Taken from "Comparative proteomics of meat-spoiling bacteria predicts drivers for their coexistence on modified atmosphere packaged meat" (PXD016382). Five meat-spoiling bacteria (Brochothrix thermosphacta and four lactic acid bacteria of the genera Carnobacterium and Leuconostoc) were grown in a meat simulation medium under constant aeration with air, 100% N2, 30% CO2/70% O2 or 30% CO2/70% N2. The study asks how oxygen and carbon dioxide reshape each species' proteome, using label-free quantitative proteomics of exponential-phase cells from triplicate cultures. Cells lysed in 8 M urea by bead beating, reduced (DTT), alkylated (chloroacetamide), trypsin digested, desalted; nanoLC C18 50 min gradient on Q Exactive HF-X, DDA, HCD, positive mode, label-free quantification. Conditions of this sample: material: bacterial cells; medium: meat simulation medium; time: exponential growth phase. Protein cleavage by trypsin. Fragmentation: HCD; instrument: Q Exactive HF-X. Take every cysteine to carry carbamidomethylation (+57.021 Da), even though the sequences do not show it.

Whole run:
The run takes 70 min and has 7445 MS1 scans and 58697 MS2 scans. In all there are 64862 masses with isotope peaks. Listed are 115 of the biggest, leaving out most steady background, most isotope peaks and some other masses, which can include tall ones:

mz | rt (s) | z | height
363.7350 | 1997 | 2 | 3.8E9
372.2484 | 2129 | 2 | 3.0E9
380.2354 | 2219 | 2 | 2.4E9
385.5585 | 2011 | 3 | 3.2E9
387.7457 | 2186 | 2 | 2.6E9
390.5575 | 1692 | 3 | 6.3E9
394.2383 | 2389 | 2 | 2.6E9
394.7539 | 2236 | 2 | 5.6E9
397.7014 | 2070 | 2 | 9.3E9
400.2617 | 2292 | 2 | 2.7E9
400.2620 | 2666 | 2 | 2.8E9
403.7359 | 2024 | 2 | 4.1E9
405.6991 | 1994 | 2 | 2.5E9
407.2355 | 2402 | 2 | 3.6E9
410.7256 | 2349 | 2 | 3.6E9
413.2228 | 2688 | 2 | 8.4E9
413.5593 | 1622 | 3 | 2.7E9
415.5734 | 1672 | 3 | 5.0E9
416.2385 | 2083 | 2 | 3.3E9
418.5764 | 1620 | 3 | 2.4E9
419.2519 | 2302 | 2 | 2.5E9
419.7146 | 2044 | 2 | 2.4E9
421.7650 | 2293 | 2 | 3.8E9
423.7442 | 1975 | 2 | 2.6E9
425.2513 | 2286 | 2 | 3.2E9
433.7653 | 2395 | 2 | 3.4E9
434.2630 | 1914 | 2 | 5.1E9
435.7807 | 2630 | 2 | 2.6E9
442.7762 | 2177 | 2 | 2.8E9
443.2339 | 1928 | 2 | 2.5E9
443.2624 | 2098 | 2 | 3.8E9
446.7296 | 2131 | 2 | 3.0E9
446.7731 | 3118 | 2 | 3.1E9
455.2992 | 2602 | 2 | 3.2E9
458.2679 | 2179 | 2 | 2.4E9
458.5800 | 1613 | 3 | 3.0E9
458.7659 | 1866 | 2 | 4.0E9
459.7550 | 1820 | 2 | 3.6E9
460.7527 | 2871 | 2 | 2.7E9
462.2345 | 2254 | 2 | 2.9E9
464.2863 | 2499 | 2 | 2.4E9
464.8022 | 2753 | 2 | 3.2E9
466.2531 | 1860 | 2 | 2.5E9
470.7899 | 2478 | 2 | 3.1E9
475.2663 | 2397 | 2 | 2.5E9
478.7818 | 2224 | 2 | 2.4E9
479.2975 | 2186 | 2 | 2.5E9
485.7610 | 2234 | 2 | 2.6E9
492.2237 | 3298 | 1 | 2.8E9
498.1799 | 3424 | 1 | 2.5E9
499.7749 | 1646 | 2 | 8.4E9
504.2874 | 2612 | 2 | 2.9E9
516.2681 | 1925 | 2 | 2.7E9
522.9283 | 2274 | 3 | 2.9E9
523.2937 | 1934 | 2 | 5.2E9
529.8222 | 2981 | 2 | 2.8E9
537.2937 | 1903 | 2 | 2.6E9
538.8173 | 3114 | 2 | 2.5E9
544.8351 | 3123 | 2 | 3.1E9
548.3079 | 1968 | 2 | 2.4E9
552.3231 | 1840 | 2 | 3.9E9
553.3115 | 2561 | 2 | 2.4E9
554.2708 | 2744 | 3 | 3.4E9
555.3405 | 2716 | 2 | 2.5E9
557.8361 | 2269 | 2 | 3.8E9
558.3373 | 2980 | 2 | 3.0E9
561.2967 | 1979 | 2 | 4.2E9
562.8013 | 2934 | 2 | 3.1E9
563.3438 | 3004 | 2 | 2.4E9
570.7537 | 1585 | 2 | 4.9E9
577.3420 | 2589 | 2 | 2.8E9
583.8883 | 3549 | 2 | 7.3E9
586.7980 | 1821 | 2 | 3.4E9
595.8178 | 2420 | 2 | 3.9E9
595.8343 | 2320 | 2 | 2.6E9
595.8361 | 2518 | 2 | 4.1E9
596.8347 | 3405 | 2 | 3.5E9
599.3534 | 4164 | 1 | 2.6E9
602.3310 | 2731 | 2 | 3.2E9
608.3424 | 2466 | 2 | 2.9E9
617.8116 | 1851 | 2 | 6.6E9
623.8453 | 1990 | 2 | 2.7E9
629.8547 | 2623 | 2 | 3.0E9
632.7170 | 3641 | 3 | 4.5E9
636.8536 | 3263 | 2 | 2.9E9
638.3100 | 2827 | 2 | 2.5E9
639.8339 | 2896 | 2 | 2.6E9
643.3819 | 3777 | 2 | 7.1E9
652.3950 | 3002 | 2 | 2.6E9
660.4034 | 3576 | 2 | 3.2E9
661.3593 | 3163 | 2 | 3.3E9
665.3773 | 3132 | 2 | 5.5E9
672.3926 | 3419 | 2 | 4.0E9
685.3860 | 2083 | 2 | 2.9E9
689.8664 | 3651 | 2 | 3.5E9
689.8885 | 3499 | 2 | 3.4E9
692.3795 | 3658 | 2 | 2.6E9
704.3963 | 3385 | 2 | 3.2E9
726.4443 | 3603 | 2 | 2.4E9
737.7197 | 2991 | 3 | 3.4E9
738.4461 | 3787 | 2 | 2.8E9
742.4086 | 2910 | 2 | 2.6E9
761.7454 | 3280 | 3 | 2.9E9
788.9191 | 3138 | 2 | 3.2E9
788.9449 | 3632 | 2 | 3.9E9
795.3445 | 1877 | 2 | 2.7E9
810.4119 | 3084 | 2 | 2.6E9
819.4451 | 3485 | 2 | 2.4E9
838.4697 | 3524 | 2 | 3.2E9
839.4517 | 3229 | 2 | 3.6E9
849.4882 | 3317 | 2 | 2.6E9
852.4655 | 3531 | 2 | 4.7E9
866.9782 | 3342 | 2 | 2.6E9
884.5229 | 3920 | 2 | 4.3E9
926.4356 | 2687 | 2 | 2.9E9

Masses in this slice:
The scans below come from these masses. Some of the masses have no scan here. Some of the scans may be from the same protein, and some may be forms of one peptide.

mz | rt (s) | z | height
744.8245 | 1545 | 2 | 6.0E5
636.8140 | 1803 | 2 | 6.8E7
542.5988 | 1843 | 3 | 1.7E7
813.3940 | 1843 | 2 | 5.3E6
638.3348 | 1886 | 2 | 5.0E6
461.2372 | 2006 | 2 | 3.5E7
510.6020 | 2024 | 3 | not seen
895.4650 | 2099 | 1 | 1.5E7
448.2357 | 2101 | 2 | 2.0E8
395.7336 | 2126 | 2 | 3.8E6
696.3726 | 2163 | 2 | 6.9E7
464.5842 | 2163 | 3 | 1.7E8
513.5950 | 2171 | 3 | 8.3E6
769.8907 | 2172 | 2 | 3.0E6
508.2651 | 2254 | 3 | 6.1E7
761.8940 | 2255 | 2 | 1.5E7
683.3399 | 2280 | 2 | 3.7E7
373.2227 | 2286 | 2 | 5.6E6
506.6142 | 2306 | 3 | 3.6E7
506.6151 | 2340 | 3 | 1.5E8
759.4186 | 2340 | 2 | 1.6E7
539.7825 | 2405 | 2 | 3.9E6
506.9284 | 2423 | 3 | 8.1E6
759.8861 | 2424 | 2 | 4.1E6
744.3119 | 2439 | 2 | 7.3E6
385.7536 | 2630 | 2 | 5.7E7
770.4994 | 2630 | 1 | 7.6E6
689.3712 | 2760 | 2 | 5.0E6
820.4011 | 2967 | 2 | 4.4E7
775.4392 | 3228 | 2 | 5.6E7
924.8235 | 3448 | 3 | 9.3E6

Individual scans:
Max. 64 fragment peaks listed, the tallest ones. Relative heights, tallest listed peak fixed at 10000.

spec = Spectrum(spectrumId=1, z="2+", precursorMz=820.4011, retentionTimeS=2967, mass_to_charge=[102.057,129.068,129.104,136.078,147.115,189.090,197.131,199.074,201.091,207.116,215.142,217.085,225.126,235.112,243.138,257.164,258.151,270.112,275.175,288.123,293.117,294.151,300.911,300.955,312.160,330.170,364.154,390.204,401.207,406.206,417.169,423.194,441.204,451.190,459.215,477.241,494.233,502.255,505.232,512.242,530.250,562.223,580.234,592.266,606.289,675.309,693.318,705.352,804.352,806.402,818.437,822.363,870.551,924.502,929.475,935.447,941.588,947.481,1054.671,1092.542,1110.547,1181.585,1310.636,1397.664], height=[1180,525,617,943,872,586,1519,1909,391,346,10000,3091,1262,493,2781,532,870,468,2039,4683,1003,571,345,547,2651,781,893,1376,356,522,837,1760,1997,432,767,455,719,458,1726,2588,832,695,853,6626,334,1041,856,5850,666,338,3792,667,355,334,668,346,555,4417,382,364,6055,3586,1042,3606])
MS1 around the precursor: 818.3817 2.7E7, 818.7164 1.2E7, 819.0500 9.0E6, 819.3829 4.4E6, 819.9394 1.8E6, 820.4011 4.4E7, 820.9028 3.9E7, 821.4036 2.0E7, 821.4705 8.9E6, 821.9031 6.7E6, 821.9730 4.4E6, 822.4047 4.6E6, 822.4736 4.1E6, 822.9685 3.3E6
Peak identities:
147.12 → y1 +K
275.18 → y2 +Q
390.20 → y3 +D
505.23 → y4 +D
592.27 → y5 +S
705.35 → y6 +L
818.44 → y7 +I
947.48 → y8 +E
1110.55 → y9 +Y
1181.59 → y10 +A
1310.64 → y11 +E
1397.66 → y12 +S
243.14 → b2 +EI
330.17 → b3 +S
459.22 → b4 +E
530.25 → b5 +A
693.32 → b6 +Y
822.36 → b7 +E
935.45 → b8 +I
129.10 → y1-18
257.16 → y2-18
258.15 → y2-17
401.21 → y7-17^2
929.48 → y8-18
1092.54 → y9-18
225.13 → b2-18
312.16 → b3-18
441.20 → b4-18
512.24 → b5-18
675.31 → b6-18
804.35 → b7-18
102.06 → a1
215.14 → a2
502.26 → a5
189.09 → SE-28 internal
199.07 → SE-18 internal
201.09 → EA internal
207.12 → AY-28 internal
217.09 → SE internal
235.11 → AY internal
270.11 → SEA-18 internal
288.12 → SEA internal
293.12 → YE internal
364.15 → EAY internal
406.21 → YEI internal
451.19 → SEAY internal
477.24 → AYEI internal
136.08 → imm. Y
Possible peptides:
* EISEAYEILSDDQK | confident
From: Chaperone protein DnaJ (dnaJ, A0A1D2LEQ7)

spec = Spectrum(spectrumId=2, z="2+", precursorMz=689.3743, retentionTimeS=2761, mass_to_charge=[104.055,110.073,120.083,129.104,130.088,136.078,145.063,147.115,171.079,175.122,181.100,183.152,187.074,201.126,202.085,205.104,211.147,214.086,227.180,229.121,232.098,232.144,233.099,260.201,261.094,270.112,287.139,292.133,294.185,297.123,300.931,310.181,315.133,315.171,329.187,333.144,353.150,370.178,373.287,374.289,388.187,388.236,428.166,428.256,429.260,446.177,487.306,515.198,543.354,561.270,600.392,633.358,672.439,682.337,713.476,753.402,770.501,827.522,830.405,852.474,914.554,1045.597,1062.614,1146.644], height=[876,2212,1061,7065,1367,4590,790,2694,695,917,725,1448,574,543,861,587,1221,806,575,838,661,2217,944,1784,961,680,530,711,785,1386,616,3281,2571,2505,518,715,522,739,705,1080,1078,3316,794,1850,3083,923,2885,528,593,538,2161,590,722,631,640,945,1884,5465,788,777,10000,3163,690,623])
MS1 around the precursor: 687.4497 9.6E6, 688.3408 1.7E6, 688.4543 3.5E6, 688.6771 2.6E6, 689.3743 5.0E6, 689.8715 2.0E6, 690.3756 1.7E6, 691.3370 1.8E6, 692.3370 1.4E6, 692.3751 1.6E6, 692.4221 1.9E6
Peak identities:
175.12 → y1 +R
232.14 → y2 +G
388.24 → y4 +GV
487.31 → y5 +V
600.39 → y6 +I
713.48 → y7 +L
770.50 → y8 +G
827.52 → y9 +G
914.55 → y10 +S
1045.60 → y11 +M
1146.64 → y12 +T
145.06 → b2 +SG
232.10 → b3 +S
333.14 → b4 +T
214.09 → b3-18
315.13 → b4-18
446.18 → b5-18
202.09 → SGG internal
205.10 → TM-28 internal
227.18 → LI internal
233.10 → TM internal
315.17 → SGGL internal
104.06 → imm. M
Possible peptides:
* SGSTMSGGLIVGVGR | confident
From: Undecaprenyl-diphosphatase (bacA, A0A1D2KS29)

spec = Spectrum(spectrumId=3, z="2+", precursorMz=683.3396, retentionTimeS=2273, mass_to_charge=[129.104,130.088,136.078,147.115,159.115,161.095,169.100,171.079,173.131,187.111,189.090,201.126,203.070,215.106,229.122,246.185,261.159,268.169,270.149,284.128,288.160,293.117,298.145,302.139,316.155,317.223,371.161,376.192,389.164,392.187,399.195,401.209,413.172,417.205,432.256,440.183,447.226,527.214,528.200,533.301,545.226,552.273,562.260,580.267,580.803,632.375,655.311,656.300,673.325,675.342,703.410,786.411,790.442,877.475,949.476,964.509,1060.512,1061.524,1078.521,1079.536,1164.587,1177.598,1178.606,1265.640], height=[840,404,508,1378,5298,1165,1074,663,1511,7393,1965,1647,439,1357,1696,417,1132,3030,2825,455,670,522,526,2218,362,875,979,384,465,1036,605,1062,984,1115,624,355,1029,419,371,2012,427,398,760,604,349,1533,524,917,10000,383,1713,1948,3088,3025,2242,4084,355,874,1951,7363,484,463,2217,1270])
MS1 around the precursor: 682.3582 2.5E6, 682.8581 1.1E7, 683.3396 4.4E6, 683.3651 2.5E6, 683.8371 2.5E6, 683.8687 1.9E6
Peak identities:
147.12 → y1 +K
261.16 → y2 +N
376.19 → y3 +D
447.23 → y4 +A
673.33 → y6 +PE
786.41 → y7 +I
949.48 → y8 +Y
1078.52 → y9 +E
1177.60 → y10 +V
189.09 → b2 +TS
288.16 → b3 +V
417.21 → b4 +E
580.27 → b5 +Y
129.10 → y1-18
130.09 → y1-17
655.31 → y6-18
656.30 → y6-17
1060.51 → y9-18
171.08 → b2-18
270.15 → b3-18
399.20 → b4-18
562.26 → b5-18
675.34 → b6-18
161.10 → a2
552.27 → a5
298.15 → PEA internal
316.16 → SVE internal
392.19 → VEY internal
413.17 → PEAD internal
527.21 → PEADN internal
136.08 → imm. Y
Possible peptides:
* TSVEYIPEADNK | confident
From: DUF1349 domain-containing protein (CNY62_05035, A0A1D2LBB2)
Further peaks fit a co-eluting peptide: VSVDSSSAVTDAVK, charge 2, m/z 682.86; its peaks: b2 187.11, y2 246.19, y3 317.22, b4 401.21, y5 533.30, y6 632.38, y7 703.41, y8 790.44, y9 877.48, y10 964.51, y11 1079.54, y12 1178.61, y13 1265.64

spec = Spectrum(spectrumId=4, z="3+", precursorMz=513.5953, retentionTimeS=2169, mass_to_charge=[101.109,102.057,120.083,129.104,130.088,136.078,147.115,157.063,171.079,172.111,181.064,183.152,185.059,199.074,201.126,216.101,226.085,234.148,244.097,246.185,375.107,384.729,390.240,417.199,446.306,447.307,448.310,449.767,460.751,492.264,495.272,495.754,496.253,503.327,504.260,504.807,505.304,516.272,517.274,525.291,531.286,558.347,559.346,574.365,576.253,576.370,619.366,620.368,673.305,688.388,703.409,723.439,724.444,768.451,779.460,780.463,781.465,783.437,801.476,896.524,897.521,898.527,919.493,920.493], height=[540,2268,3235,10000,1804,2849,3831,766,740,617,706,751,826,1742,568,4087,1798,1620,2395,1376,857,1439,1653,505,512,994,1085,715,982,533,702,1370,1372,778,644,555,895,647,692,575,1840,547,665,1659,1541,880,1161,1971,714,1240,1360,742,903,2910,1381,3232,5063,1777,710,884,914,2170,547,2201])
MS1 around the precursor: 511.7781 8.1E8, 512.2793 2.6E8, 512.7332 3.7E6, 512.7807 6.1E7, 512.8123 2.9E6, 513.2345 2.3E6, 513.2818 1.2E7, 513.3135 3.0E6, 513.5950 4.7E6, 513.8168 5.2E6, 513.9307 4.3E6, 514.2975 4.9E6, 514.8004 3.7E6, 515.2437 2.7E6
Peak identities:
147.12 → y1 +K
234.15 → y2 +S
390.24 → y4 +GV
503.33 → y5 +L
574.37 → y6 +A
703.41 → y7 +E
576.25 → b5
673.31 → b6 +P
129.10 → y1-18
130.09 → y1-17
492.26 → parent-64^3
101.11 → imm. K
102.06 → imm. E
136.08 → imm. Y
Possible peptides:
* M(ox)ANKDPYEALGVSK | confident
From: Chaperone protein DnaJ (dnaJ, A0A1D2LEQ7)

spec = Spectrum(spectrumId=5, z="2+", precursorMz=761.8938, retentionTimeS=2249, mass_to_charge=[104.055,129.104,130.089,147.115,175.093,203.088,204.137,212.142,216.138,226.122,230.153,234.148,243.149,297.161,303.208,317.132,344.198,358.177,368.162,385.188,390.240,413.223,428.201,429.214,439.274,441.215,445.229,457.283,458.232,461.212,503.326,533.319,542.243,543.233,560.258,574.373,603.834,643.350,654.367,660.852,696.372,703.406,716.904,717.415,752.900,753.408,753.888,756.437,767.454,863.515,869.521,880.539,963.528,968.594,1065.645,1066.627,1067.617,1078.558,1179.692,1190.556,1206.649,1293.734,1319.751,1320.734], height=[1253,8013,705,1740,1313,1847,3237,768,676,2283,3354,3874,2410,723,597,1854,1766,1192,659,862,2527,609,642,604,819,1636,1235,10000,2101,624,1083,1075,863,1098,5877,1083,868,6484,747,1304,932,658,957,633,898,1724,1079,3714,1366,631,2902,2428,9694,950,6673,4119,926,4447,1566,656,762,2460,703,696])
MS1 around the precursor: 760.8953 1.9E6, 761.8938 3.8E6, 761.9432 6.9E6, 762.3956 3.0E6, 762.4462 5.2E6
Against scan 4, this peptide measures about 15.99 Da lighter. The peaks in common include scan 4's y1, y2, y4, y5 and y7. Shifted by that mass: that scan's b5 to 560.26.
Peak identities:
147.12 → y1 +K
234.15 → y2 +S
390.24 → y4 +GV
503.33 → y5 +L
703.41 → y7 +EA
963.53 → y9 +PY
1078.56 → y10 +D
1206.65 → y11 +K
603.83 → y11^2
660.85 → y12^2 +N
696.37 → y13^2 +A
203.09 → b2 +MA
317.13 → b3 +N
445.23 → b4 +K
560.26 → b5 +D
129.10 → y1-18
130.09 → y1-17
216.14 → y2-18
428.20 → b4-17
542.24 → b5-18
543.23 → b5-17
175.09 → a2
358.18 → NKD internal
429.21 → ANKD internal
461.21 → PYEA internal
104.06 → imm. M
Possible peptides:
* MANKDPYEALGVSK | confident
From: Chaperone protein DnaJ (dnaJ, A0A1D2LEQ7)
Further peaks fit a co-eluting peptide: TKNNPVLIGEPGVGK, charge 2, m/z 761.94; its peaks: y2 204.14, b2 230.15, y3 303.21, b3 344.20, y5 457.28, y7 643.35, b6 654.37, y8 756.44, b7 767.45, y9 869.52, b8 880.54, y10 968.59, y11 1065.65, y12 1179.69, y13 1293.73, b13 1319.75

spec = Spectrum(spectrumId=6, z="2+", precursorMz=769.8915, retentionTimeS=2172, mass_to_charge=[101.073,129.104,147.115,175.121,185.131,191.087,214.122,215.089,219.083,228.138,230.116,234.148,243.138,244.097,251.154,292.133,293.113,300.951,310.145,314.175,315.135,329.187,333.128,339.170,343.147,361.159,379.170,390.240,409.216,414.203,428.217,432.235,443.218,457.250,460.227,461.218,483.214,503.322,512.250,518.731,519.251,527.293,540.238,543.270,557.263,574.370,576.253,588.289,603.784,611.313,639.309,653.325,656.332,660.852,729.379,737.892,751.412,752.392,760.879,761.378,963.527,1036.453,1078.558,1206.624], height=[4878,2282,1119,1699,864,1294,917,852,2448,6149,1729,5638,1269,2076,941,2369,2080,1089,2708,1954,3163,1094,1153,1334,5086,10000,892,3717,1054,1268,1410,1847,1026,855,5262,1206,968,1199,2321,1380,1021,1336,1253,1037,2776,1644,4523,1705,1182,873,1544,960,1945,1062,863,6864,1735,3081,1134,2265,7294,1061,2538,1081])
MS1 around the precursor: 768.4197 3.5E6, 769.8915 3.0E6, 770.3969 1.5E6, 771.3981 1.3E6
The same neutral mass as scan 4, in a different charge state and at about the same time. Recurring here: scan 4's b5, y1, y2, y4 and y5.
Peak identities:
147.12 → y1 +K
234.15 → y2 +S
390.24 → y4 +GV
503.32 → y5 +L
963.53 → y9
1078.56 → y10 +D
660.85 → y12^2 +NK
219.08 → b2 +M(ox)A
333.13 → b3 +N
576.25 → b5 +KD
483.21 → b8^2 +PYE
1036.45 → b9 +A
518.73 → b9^2
603.78 → b11^2 +LG
653.33 → b12^2 +V
129.10 → y1-18
443.22 → b4-18
512.25 → b5-64
191.09 → a2
737.89 → parent-64^2
760.88 → parent-18^2
761.38 → parent-17^2
314.18 → EAL internal
Possible peptides:
* M(ox)ANKDPYEALGVSK | confident
From: Chaperone protein DnaJ (dnaJ, A0A1D2LEQ7)

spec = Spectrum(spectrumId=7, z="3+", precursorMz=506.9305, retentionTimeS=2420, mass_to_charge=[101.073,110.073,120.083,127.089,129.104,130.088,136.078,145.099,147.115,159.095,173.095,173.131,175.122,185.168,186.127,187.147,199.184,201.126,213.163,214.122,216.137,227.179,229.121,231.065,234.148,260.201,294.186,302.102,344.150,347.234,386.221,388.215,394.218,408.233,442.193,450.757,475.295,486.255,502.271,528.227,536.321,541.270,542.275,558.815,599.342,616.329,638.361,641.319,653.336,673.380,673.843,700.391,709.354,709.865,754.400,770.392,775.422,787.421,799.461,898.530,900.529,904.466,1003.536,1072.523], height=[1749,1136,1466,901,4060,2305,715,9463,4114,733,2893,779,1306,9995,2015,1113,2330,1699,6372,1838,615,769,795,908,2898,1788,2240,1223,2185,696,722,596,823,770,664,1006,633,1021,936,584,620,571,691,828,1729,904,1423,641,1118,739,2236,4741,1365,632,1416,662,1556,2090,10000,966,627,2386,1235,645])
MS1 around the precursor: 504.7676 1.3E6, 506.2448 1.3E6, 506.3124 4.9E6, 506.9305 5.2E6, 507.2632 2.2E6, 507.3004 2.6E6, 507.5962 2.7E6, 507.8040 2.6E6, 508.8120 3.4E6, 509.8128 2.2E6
Peak identities:
147.12 → y1 +K
234.15 → y2 +S
347.23 → y3 +L
475.30 → y4 +Q
638.36 → y5 +Y
775.42 → y6 +H
388.22 → y6^2
904.47 → y7 +E
1003.54 → y8 +V
502.27 → y8^2
558.82 → y9^2 +L
616.33 → y10^2 +D
673.84 → y11^2 +D
173.10 → b2 +TA
129.10 → y1-18
130.09 → y1-17
216.14 → y2-18
145.10 → a2
302.10 → ADD internal
344.15 → DDL internal
101.07 → imm. Q
110.07 → imm. H
136.08 → imm. Y
Possible peptides:
* TADDLVEHYQLSK | probable
From: Putative HTH-type transcriptional regulator, MarR family (BTBSAS_50124, A0A2X0Q366)

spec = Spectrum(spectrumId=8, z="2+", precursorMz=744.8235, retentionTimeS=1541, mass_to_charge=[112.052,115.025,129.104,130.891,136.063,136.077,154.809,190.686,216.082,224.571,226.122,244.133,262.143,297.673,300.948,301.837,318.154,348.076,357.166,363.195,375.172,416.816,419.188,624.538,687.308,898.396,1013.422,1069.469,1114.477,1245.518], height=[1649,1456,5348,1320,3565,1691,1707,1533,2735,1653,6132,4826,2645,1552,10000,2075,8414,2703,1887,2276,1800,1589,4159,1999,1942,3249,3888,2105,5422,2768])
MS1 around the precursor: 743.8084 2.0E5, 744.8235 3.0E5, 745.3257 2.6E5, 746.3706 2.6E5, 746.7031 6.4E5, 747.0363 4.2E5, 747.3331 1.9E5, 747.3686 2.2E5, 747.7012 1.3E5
Peak identities:
262.14 → y2 +DK
363.20 → y3 +T
898.40 → y8
1013.42 → y9 +N(deam)
1114.48 → y10 +T
1245.52 → y11 +M
687.31 → y12^2 +K
244.13 → b2 +DK
375.17 → b3 +M
129.10 → y1-18
226.12 → b2-18
357.17 → b3-18
Possible peptides:
* DKMTN(deam)SSTEMTDK | confident
From: Signal recognition particle receptor FtsY (ftsY, A0A1D2KXM9)

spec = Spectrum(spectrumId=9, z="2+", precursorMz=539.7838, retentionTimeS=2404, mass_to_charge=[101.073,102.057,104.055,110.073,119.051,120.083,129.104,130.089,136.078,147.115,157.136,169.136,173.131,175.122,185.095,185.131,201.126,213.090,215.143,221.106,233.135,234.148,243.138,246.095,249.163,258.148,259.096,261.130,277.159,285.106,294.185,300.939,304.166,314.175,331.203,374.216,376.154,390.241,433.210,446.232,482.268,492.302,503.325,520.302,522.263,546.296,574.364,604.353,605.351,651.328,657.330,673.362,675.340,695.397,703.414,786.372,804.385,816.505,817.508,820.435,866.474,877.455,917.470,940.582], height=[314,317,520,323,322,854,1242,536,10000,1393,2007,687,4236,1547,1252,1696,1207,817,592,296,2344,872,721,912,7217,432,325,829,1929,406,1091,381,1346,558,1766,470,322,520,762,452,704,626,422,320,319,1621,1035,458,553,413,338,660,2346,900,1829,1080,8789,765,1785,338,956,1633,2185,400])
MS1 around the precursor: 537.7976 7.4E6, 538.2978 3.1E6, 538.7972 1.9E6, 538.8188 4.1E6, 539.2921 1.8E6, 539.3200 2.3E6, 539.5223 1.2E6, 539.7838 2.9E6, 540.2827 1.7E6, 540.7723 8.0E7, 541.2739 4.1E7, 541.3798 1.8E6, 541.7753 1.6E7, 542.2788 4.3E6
Compared with scan 5, the neutral mass is about 444.22 Da lighter. The peaks in common include that scan's y1, y2, y4, y5 and y7.
Peak identities:
147.12 → y1 +K
234.15 → y2 +S
390.24 → y4 +GV
503.33 → y5 +L
574.36 → y6 +A
703.41 → y7 +E
866.47 → y8 +Y
482.27 → y9^2 +P
213.09 → b2 +DP
376.15 → b3 +Y
129.10 → y1-18
130.09 → y1-17
185.10 → a2
314.18 → EAL internal
102.06 → imm. E
136.08 → imm. Y
Possible peptides:
* DPYEALGVSK | confident
From: Chaperone protein DnaJ (dnaJ, A0A1D2LEQ7)
Further peaks fit a co-eluting peptide: YLEELEER, charge 2, m/z 540.77; its peaks: y1 175.12, b2 277.16, y2 304.17, y3 433.21, y4 546.30, y5 675.34, y6 804.39, y7 917.47

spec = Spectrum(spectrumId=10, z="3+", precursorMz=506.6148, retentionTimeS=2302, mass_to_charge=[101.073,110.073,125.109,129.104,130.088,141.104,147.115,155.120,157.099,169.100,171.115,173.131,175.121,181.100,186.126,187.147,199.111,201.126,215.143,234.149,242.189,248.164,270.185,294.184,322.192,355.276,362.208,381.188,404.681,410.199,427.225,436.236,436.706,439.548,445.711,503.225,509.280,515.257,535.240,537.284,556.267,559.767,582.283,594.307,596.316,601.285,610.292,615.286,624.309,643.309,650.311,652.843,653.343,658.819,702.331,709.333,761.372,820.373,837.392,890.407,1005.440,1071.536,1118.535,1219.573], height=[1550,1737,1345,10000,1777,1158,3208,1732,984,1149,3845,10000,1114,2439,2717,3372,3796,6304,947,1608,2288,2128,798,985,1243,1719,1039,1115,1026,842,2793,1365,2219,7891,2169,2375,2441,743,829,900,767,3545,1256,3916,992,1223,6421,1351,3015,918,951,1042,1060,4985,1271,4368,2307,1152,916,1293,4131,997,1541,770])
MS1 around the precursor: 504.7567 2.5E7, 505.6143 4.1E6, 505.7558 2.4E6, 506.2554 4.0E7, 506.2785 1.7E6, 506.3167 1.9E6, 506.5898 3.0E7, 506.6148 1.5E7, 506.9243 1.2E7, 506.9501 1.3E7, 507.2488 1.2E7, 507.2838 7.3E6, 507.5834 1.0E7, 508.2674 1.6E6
Peak identities:
175.12 → y1 +R
322.19 → y2 +F
436.24 → y3 +N
537.28 → y4 +T
594.31 → y5 +G
709.33 → y6 +N(deam)
837.39 → y7 +Q
582.28 → y11^2
242.19 → b2 +LK
355.28 → b3 +I
820.37 → y7-17
410.20 → y7-18^2
101.07 → imm. Q
Possible peptides:
* LKIPAGTQN(deam)GTNFR | probable
From: Chaperone protein DnaJ (dnaJ, A0A1D2LEQ7)

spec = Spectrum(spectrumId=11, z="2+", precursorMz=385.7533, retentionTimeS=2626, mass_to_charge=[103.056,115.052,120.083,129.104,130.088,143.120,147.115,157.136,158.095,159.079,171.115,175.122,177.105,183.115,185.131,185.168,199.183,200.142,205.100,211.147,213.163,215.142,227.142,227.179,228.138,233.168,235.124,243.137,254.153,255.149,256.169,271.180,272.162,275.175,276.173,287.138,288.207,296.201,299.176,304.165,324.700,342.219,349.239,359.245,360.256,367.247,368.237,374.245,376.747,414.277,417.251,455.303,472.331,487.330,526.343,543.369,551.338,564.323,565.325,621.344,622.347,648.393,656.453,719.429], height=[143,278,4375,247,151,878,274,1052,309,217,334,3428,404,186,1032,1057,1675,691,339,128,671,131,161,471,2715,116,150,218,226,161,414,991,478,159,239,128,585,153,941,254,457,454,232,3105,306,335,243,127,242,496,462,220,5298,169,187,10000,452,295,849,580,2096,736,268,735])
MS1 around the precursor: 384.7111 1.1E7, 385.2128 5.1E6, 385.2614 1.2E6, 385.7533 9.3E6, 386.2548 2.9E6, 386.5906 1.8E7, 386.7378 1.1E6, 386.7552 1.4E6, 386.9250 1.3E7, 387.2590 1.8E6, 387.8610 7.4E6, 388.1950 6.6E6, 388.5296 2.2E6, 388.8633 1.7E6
Peak identities:
175.12 → y1 +R
288.21 → y2 +I
359.25 → y3 +A
472.33 → y4 +L
543.37 → y5 +A
656.45 → y6 +I
115.05 → b2 +GG
228.14 → b3 +I
299.18 → b4 +A
158.10 → y1-17
271.18 → y2-17
342.22 → y3-17
455.30 → y4-17
526.34 → y5-17
200.14 → a3
376.75 → parent-18^2
143.12 → GI-28 internal
157.14 → IA-28 internal
171.12 → GI internal
185.13 → IA internal
256.17 → ALA internal
Possible peptides:
* GGIALAIR | probable
From: Signal recognition particle receptor FtsY (ftsY, A0A1D2KXM9)
Further peaks fit a co-eluting peptide: LILVAPHGPLK, charge 3, m/z 386.59; its peaks: y1 147.12, b2 227.18, y4 414.28, y5 551.34, y6 648.39, y7 719.43

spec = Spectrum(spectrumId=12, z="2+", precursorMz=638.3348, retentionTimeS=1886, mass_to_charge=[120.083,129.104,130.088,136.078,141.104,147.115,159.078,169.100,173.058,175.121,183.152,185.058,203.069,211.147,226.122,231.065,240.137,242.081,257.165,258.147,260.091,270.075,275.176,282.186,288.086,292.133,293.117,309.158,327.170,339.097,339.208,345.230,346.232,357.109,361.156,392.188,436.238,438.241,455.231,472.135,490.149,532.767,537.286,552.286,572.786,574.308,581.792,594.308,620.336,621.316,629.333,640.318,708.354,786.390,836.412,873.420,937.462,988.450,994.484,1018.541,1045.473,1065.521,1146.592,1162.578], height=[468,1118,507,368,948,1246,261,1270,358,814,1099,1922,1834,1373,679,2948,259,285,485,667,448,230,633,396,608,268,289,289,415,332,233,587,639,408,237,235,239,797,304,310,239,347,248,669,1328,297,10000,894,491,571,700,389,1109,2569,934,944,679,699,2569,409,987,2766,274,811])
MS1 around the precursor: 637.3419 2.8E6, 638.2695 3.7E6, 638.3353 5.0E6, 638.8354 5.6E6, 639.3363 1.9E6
Against scan 10, this peptide measures about 242.17 Da lighter. Shared peaks include scan 10's y1, y3, y4 and y5.
Peak identities:
175.12 → y1 +R
436.24 → y3 +NF
537.29 → y4 +T
594.31 → y5 +G
708.35 → y6 +N
836.41 → y7 +Q
937.46 → y8 +T
994.48 → y9 +G
1065.52 → y10 +A
1162.58 → y11 +P
581.79 → y11^2
211.15 → b2 +IP
282.19 → b3 +A
339.21 → b4 +G
572.79 → y11-18^2
183.15 → a2
629.33 → parent-18^2
141.10 → PA-28 internal
159.08 → GT internal
169.10 → PA internal
226.12 → PAG internal
327.17 → PAGT internal
455.23 → PAGTQ internal
120.08 → imm. F
Possible peptides:
* IPAGTQNGTNFR | confident
From: Chaperone protein DnaJ (dnaJ, A0A1D2LEQ7)
Further peaks fit a co-eluting peptide: DDGNSFSNYQK, charge 2, m/z 637.78; its peaks: y1 147.12, b2 231.07, y2 275.18, b3 288.09, y3 438.24, y4 552.29, y6 786.39, y7 873.42

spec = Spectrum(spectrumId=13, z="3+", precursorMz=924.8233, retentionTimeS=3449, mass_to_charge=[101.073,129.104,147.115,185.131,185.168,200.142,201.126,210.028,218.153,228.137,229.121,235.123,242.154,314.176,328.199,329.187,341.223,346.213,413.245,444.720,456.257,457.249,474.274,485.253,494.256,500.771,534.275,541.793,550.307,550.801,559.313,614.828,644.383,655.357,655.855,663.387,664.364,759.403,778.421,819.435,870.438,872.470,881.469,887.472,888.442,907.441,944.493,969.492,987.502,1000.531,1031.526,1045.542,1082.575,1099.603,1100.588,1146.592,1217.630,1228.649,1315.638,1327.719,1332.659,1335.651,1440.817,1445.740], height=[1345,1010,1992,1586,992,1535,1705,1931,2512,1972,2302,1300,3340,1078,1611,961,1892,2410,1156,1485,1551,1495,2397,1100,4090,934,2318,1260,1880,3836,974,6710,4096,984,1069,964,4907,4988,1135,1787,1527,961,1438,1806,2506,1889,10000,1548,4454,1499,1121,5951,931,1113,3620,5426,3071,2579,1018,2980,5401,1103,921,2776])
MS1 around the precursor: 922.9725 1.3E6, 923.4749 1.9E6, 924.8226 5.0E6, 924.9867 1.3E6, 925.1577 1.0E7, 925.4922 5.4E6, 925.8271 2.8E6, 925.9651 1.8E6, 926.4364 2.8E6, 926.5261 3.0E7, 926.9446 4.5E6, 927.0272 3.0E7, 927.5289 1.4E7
Peak identities:
147.12 → y1 +K
218.15 → y2 +A
346.21 → y3 +Q
474.27 → y4 +Q
644.38 → y6 +GL
759.40 → y7 +N(deam)
887.47 → y8 +Q
944.49 → y9 +G
1045.54 → y10 +T
1146.59 → y11 +T
1217.63 → y12 +A
1332.66 → y13 +D
1445.74 → y14 +I
229.12 → b2 +EV
534.28 → b5 +PHA
888.44 → b8 +PQE
444.72 → b8^2
987.50 → b9 +V
494.26 → b9^2
1100.59 → b10 +L
550.80 → b10^2
1228.65 → b11 +Q
614.83 → b11^2
1327.72 → b12 +V
664.36 → b12^2
1440.82 → b13 +I
778.42 → b14^2 +D
129.10 → y1-18
200.14 → y2-18
329.19 → y3-17
457.25 → y4-17
870.44 → y8-17
1315.64 → y13-17
969.49 → b9-18
485.25 → b9-18^2
1082.58 → b10-18
541.79 → b10-18^2
655.36 → b12-18^2
655.86 → b12-17^2
201.13 → a2
228.14 → QV internal
235.12 → PH internal
242.15 → LQ internal
341.22 → VLQ internal
101.07 → imm. Q
Possible peptides:
* EVPHAPQEVLQVIDATTGQN(deam)GLQQAK | confident
From: Signal recognition particle receptor FtsY (ftsY, A0A1D2KXM9)

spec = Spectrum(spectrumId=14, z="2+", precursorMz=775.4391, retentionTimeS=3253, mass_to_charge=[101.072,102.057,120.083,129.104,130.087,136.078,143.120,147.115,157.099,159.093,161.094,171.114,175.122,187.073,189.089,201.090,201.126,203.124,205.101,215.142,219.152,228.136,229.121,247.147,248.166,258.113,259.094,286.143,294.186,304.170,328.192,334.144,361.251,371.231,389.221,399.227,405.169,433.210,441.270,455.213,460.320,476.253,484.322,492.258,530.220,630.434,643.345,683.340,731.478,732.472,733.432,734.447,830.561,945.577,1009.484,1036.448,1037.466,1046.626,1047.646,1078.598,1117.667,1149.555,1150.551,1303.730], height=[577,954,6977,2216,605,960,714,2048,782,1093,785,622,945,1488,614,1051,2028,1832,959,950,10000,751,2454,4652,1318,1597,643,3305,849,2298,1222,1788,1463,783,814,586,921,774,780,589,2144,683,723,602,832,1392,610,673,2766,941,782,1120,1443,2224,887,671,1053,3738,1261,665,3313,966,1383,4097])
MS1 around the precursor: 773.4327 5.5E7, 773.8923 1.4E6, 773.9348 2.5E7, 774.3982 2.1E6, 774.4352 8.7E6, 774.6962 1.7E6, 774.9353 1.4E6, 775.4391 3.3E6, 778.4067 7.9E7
Peak identities:
147.12 → y1 +K
248.17 → y2 +T
361.25 → y3 +L
460.32 → y4 +V
630.43 → y6 +GI
731.48 → y7 +T
945.58 → y9 +DV
1046.63 → y10 +T
1117.67 → y11 +A
1303.73 → y13 +GE
247.15 → b2 +VF
304.17 → b3 +G
433.21 → b4 +E
129.10 → y1-18
130.09 → y1-17
219.15 → a2
143.12 → GI-28 internal
171.11 → GI internal
187.07 → GE internal
201.09 → EA internal
201.13 → VT internal
205.10 → FG internal
215.14 → LT internal
258.11 → GEA internal
334.14 → FGE internal
102.06 → imm. E
120.08 → imm. F
Possible peptides:
* VFGEATDVTGIVLTK | confident
From: Signal recognition particle receptor FtsY (ftsY, A0A1D2KXM9)

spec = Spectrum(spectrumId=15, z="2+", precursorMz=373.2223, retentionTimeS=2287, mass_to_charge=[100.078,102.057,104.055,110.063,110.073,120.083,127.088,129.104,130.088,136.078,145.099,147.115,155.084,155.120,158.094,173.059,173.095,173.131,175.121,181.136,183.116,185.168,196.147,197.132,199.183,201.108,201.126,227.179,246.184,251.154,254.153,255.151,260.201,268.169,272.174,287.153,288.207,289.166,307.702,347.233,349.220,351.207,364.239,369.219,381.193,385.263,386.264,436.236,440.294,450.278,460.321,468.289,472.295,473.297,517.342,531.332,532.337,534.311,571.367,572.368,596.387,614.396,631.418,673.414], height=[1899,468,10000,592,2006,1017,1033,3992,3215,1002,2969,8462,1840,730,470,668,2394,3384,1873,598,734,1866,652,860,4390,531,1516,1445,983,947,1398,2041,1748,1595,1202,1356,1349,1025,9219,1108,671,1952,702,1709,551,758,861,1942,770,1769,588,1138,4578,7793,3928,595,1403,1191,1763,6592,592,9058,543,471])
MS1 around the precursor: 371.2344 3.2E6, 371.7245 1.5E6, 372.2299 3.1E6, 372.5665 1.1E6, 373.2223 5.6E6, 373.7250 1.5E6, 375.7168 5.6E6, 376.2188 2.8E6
Peak identities:
147.12 → y1 +K
246.18 → y2 +V
347.23 → y3 +T
460.32 → y4 +L
517.34 → y5 +G
614.40 → y6 +P
307.70 → y6^2
129.10 → y1-18
130.09 → y1-17
596.39 → y6-18
201.11 → a2
268.17 → PGL internal
369.22 → PGLT internal
468.29 → PGLTV internal
104.06 → imm. M
Possible peptides:
* MPGLTVK | confident
From: Putative HTH-type transcriptional regulator, MarR family (BTBSAS_50124, A0A2X0Q366)

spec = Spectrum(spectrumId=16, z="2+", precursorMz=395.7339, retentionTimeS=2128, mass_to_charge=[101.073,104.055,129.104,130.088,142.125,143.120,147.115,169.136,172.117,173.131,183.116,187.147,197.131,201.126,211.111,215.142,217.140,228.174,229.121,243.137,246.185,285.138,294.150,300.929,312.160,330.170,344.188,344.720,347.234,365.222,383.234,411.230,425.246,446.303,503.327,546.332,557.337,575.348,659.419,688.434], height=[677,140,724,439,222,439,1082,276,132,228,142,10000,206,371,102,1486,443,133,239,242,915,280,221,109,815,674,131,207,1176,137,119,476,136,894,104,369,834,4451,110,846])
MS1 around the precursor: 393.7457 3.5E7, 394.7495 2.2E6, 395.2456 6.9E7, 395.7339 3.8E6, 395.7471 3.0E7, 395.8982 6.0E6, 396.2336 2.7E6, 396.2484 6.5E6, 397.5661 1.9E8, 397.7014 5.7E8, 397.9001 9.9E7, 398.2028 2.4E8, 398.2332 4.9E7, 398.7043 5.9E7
Peak identities:
147.12 → y1 +K
546.33 → y6
659.42 → y7 +I
130.09 → y1-17
201.13 → y4-17^2
217.14 → a2
104.06 → imm. M
Possible peptides:
* MIGATGLK | possible
From: Undecaprenyl-diphosphatase (bacA, A0A1D2KS29), if the peptide is right

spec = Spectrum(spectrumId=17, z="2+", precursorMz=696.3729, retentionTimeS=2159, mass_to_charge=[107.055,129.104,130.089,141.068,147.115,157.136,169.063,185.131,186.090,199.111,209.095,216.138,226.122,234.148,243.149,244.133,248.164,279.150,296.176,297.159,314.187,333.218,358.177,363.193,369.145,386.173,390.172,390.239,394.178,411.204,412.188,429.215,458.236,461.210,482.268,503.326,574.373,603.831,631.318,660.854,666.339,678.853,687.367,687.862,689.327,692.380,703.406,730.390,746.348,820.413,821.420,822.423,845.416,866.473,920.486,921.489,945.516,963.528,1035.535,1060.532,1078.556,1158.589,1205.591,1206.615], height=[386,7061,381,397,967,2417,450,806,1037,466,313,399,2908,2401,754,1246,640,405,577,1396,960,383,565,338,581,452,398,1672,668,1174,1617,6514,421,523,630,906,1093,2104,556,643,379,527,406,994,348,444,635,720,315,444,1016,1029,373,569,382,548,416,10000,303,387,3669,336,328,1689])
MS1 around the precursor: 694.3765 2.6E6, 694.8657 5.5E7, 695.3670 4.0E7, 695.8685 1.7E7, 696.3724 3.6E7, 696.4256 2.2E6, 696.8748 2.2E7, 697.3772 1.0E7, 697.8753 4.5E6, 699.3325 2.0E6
Against scan 5, this peptide measures about 131.04 Da lighter. Recurring here: scan 5's y2, y4, y5, y7, y9, y10, y11^2 and y12^2. Shifted by that mass: that scan's b3 to 186.09 (b2 here), b4 to 314.19 (b3 here), b5 to 429.22 (b4 here).
Peak identities:
147.12 → y1 +K
234.15 → y2 +S
333.22 → y3 +V
390.24 → y4 +G
503.33 → y5 +L
703.41 → y7 +EA
866.47 → y8 +Y
963.53 → y9 +P
482.27 → y9^2
1078.56 → y10 +D
603.83 → y11^2 +K
660.85 → y12^2 +N
186.09 → b2 +AN
314.19 → b3 +K
429.22 → b4 +D
1158.59 → b11
129.10 → y1-18
130.09 → y1-17
216.14 → y2-18
945.52 → y9-18
169.06 → b2-17
296.18 → b3-18
297.16 → b3-17
411.20 → b4-18
412.19 → b4-17
687.37 → parent-18^2
687.86 → parent-17^2
157.14 → AL-28 internal
185.13 → AL internal
243.15 → NK internal
244.13 → KD internal
358.18 → NKD internal
390.17 → PYE internal
461.21 → PYEA internal
631.32 → PYEALG internal
Possible peptides:
* ANKDPYEALGVSK | confident
From: Chaperone protein DnaJ (dnaJ, A0A1D2LEQ7)

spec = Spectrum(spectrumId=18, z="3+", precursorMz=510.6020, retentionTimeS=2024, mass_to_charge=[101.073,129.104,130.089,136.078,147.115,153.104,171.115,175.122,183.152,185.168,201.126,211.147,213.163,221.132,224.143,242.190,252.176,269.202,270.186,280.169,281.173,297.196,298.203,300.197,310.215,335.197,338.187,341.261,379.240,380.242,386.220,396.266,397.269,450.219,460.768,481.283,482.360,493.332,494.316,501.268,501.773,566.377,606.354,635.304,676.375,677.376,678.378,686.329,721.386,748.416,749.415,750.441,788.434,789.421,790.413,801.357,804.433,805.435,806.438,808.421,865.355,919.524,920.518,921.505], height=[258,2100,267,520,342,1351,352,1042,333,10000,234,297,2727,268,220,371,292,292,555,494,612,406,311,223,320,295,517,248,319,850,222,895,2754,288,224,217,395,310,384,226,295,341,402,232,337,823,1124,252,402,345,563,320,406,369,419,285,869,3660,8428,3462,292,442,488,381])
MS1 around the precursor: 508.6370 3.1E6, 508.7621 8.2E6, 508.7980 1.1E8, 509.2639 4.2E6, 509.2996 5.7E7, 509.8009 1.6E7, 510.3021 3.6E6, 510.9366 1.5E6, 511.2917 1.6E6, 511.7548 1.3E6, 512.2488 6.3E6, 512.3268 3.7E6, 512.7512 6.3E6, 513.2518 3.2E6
Peak identities:
175.12 → y1 +R
450.22 → y3 +QM(ox)
635.30 → y5 +GQ
865.36 → y7 +DD
242.19 → b2 +LK
341.26 → b3 +V
566.38 → b6 +PAG
386.22 → y3-64
686.33 → y6-64
801.36 → y7-64
211.15 → b4-17^2
101.07 → imm. Q
Possible peptides:
* LKVPAGVDDGQQM(ox)R | probable
From: Chaperone protein DnaJ (dnaJ, A0A1D2LEQ7)

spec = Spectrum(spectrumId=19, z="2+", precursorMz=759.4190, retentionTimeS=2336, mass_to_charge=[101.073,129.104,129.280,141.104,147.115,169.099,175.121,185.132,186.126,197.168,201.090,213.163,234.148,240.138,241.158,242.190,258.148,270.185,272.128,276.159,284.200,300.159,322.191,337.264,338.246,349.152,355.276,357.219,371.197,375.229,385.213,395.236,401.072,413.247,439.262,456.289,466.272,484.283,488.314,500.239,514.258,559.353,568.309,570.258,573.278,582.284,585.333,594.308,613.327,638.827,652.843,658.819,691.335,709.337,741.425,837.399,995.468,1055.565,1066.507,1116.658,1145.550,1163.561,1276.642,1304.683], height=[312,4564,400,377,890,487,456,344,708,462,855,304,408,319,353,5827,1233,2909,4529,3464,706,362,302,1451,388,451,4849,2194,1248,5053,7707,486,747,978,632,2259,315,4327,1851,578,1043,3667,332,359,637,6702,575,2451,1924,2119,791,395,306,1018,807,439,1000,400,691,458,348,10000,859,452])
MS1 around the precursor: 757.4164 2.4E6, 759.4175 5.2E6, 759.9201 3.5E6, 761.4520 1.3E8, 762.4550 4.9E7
Same neutral mass as scan 10, in a different charge state. Recurring here: that scan's b2, b3, y1, y2, y5, y6, y7 and y11^2.
Peak identities:
175.12 → y1 +R
322.19 → y2 +F
594.31 → y5 +GTN
709.34 → y6 +N(deam)
837.40 → y7 +Q
995.47 → y9 +GT
1066.51 → y10 +A
1163.56 → y11 +P
582.28 → y11^2
1276.64 → y12 +I
638.83 → y12^2
242.19 → b2 +LK
355.28 → b3 +I
1145.55 → y11-18
573.28 → y11-18^2
337.26 → b3-18
338.25 → b3-17
570.26 → PAGTQN(deam) internal
101.07 → imm. Q
Possible peptides:
* LKIPAGTQN(deam)GTNFR | confident
From: Chaperone protein DnaJ (dnaJ, A0A1D2LEQ7)

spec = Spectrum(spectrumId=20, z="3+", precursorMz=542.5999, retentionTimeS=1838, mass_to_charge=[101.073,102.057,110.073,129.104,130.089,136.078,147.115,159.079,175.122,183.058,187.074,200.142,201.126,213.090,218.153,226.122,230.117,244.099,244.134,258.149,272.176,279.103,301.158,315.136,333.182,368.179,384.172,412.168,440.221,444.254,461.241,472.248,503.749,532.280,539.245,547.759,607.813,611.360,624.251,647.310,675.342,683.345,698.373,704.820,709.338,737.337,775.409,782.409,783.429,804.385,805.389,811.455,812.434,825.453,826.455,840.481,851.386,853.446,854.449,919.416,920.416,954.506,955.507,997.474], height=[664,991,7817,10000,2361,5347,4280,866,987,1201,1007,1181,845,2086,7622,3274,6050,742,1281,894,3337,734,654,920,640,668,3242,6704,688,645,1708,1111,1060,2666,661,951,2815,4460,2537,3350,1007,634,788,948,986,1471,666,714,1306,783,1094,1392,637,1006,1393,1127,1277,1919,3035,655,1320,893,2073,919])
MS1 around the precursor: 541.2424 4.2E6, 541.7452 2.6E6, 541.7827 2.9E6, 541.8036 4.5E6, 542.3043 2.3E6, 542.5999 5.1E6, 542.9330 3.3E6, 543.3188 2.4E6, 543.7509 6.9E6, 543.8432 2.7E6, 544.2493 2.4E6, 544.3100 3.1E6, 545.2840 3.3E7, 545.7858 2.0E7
Peak identities:
147.12 → y1 +K
218.15 → y2 +A
333.18 → y3 +D
461.24 → y5 +GA
532.28 → y6 +A
647.31 → y7 +D
775.41 → y8 +K
607.81 → y12^2
412.17 → b3 +(pyro)-QYH
624.25 → b5 +PD
737.34 → b6 +I
851.39 → b7 +N
547.76 → b9^2 +KD
704.82 → b13^2
129.10 → y1-18
130.09 → y1-17
200.14 → y2-18
201.13 → y2-17
539.25 → b9-17^2
384.17 → a3
709.34 → a6
159.08 → DA-28 internal
187.07 → DA internal
213.09 → PD internal
244.10 → DAG internal
244.13 → KD internal
315.14 → DAGA internal
440.22 → PDIN internal
683.35 → PDINKD internal
101.07 → imm. Q
110.07 → imm. H
136.08 → imm. Y
Possible peptides:
* (pyro)-QYHPDINKDAGADAK | confident
From: Chaperone protein DnaJ (dnaJ, A0A1D2LEQ7)

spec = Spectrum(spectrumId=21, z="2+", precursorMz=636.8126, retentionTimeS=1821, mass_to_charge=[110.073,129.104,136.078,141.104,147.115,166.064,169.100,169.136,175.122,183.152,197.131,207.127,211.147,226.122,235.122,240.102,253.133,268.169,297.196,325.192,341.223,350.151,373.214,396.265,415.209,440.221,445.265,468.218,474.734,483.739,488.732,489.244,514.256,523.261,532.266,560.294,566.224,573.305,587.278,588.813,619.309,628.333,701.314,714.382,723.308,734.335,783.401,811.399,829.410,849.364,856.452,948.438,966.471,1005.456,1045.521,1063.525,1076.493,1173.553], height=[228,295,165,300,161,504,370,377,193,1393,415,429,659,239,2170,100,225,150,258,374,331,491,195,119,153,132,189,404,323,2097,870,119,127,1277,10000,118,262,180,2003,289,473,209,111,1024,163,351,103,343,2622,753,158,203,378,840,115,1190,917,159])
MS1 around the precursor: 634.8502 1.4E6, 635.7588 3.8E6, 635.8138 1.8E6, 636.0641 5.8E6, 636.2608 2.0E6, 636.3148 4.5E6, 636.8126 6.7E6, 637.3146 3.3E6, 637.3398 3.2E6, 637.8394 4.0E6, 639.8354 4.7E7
Peak identities:
175.12 → y1 +R
619.31 → y5
734.34 → y6 +D
849.36 → y7 +D
948.44 → y8 +V
1005.46 → y9 +G
1076.49 → y10 +A
1173.55 → y11 +P
587.28 → y11^2
197.13 → b2 +VP
268.17 → b3 +A
325.19 → b4 +G
169.14 → a2
297.20 → a4
Possible peptides:
* VPAGVDDGQQMR | confident
From: Chaperone protein DnaJ (dnaJ, A0A1D2LEQ7)

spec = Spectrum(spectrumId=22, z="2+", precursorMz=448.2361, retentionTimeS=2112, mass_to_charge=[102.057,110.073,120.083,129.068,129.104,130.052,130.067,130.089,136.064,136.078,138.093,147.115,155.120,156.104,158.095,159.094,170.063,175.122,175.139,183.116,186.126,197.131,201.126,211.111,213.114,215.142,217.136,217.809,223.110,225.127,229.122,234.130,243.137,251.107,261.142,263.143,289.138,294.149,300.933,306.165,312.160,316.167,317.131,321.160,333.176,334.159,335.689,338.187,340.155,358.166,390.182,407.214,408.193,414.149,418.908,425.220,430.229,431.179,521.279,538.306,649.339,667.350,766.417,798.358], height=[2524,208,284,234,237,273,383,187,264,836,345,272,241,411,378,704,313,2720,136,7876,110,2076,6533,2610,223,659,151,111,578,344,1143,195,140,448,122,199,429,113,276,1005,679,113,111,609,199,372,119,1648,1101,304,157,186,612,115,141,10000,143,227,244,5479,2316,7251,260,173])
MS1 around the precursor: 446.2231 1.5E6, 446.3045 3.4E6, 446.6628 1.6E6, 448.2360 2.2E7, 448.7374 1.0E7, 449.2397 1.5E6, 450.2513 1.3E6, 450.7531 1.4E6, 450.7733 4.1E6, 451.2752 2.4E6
Peak identities:
175.12 → y1 +R
338.19 → y2 +Y
425.22 → y3 +S
538.31 → y4 +I
667.35 → y5 +E
766.42 → y6 +V
229.12 → b2 +EV
358.17 → b3 +E
158.10 → y1-17
321.16 → y2-17
408.19 → y3-17
521.28 → y4-17
261.14 → y4-17^2
649.34 → y5-18
211.11 → b2-18
340.16 → b3-18
102.06 → a1
201.13 → a2
215.14 → EI-28 internal
223.11 → SY-28 internal
225.13 → EI-18 internal
243.14 → EI internal
251.11 → SY internal
136.08 → imm. Y
Possible peptides:
* EVEISYR | confident
From: Chaperone protein DnaJ (dnaJ, A0A1D2LEQ7)

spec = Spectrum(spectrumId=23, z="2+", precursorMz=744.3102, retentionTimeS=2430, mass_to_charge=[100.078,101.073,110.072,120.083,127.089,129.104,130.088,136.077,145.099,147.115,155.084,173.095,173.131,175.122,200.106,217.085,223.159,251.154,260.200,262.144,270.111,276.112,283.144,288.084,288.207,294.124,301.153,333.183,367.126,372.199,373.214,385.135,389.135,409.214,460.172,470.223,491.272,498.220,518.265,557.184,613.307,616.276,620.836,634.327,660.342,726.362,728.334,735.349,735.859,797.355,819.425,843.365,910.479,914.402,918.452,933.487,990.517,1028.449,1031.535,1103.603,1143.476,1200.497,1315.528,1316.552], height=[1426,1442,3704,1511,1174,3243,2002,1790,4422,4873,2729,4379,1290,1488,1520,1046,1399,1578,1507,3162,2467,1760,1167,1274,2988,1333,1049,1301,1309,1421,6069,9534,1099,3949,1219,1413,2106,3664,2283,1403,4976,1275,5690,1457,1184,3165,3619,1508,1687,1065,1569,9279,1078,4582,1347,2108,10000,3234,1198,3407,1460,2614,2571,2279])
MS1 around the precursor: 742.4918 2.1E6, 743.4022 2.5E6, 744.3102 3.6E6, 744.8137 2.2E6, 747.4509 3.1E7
Peak identities:
147.12 → y1 +K
262.14 → y2 +D
409.21 → y3 +F
613.31 → y5 +GF
728.33 → y6 +D
843.37 → y7 +N(deam)
914.40 → y8 +A
1028.45 → y9 +N
1143.48 → y10 +D
1200.50 → y11 +G
1315.53 → y12 +D
173.10 → b2 +AT
460.17 → b5 +DGD
129.10 → y1-18
130.09 → y1-17
155.08 → b2-18
270.11 → b3-18
145.10 → a2
389.14 → TDGD internal
120.08 → imm. F
Possible peptides:
* ATDGDNAN(deam)DGFFDK | confident
From: Chaperone protein DnaJ (dnaJ, A0A1D2LEQ7)

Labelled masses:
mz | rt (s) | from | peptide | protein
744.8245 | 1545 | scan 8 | DKMTN(deam)SSTEMTDK | ftsY
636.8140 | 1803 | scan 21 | VPAGVDDGQQMR | dnaJ
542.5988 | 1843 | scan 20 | (pyro)-QYHPDINKDAGADAK | dnaJ
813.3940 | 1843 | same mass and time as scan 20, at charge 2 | (pyro)-QYHPDINKDAGADAK | dnaJ
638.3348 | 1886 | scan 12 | IPAGTQNGTNFR | dnaJ
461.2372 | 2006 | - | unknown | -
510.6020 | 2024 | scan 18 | LKVPAGVDDGQQM(ox)R | dnaJ
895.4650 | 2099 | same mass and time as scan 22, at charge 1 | EVEISYR | dnaJ
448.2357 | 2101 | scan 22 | EVEISYR | dnaJ
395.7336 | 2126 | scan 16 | MIGATGLK (uncertain) | bacA, if the peptide is right
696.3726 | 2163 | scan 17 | ANKDPYEALGVSK | dnaJ
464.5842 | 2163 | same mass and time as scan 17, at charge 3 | ANKDPYEALGVSK | dnaJ
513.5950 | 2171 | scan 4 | M(ox)ANKDPYEALGVSK | dnaJ
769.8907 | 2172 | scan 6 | M(ox)ANKDPYEALGVSK | dnaJ
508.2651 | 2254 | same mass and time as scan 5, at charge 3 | MANKDPYEALGVSK | dnaJ
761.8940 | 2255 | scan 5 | MANKDPYEALGVSK | dnaJ
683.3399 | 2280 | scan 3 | TSVEYIPEADNK | DUF1349 domain-containing protein (A0A1D2LBB2)
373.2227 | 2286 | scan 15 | MPGLTVK | Putative HTH-type transcriptional regulator, MarR family (A0A2X0Q366)
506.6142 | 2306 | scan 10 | LKIPAGTQN(deam)GTNFR | dnaJ
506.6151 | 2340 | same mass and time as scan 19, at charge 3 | LKIPAGTQN(deam)GTNFR | dnaJ
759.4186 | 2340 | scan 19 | LKIPAGTQN(deam)GTNFR | dnaJ
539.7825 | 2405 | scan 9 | DPYEALGVSK | dnaJ
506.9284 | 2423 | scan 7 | TADDLVEHYQLSK | Putative HTH-type transcriptional regulator, MarR family (A0A2X0Q366)
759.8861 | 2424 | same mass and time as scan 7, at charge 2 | TADDLVEHYQLSK | Putative HTH-type transcriptional regulator, MarR family (A0A2X0Q366)
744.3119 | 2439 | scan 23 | ATDGDNAN(deam)DGFFDK | dnaJ
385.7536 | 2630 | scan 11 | GGIALAIR | ftsY
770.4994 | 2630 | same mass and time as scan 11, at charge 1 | GGIALAIR | ftsY
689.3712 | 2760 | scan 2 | SGSTMSGGLIVGVGR | bacA
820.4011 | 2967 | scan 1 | EISEAYEILSDDQK | dnaJ
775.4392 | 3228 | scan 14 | VFGEATDVTGIVLTK | ftsY
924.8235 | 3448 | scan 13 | EVPHAPQEVLQVIDATTGQN(deam)GLQQAK | ftsY

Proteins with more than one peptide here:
- Scans 1, 4, 5, 6, 9, 10, 12, 17, 18, 19, 20, 21, 22 and 23: 11 peptides of Chaperone protein DnaJ (dnaJ, A0A1D2LEQ7). These scans cover residues 1-14, 31-45, 48-61, 135-141, 161-174, 238-251 and 294-307 of its 315 residues.
- Scans 7 and 15: 2 peptides of Putative HTH-type transcriptional regulator, MarR family (BTBSAS_50124, A0A2X0Q366). These scans cover residues 28-40 and 52-58 of its 154 residues.
- Scans 8, 11, 13 and 14: 4 peptides of Signal recognition particle receptor FtsY (ftsY, A0A1D2KXM9). These scans cover residues 9-21, 234-274 and 281-288 of its 330 residues.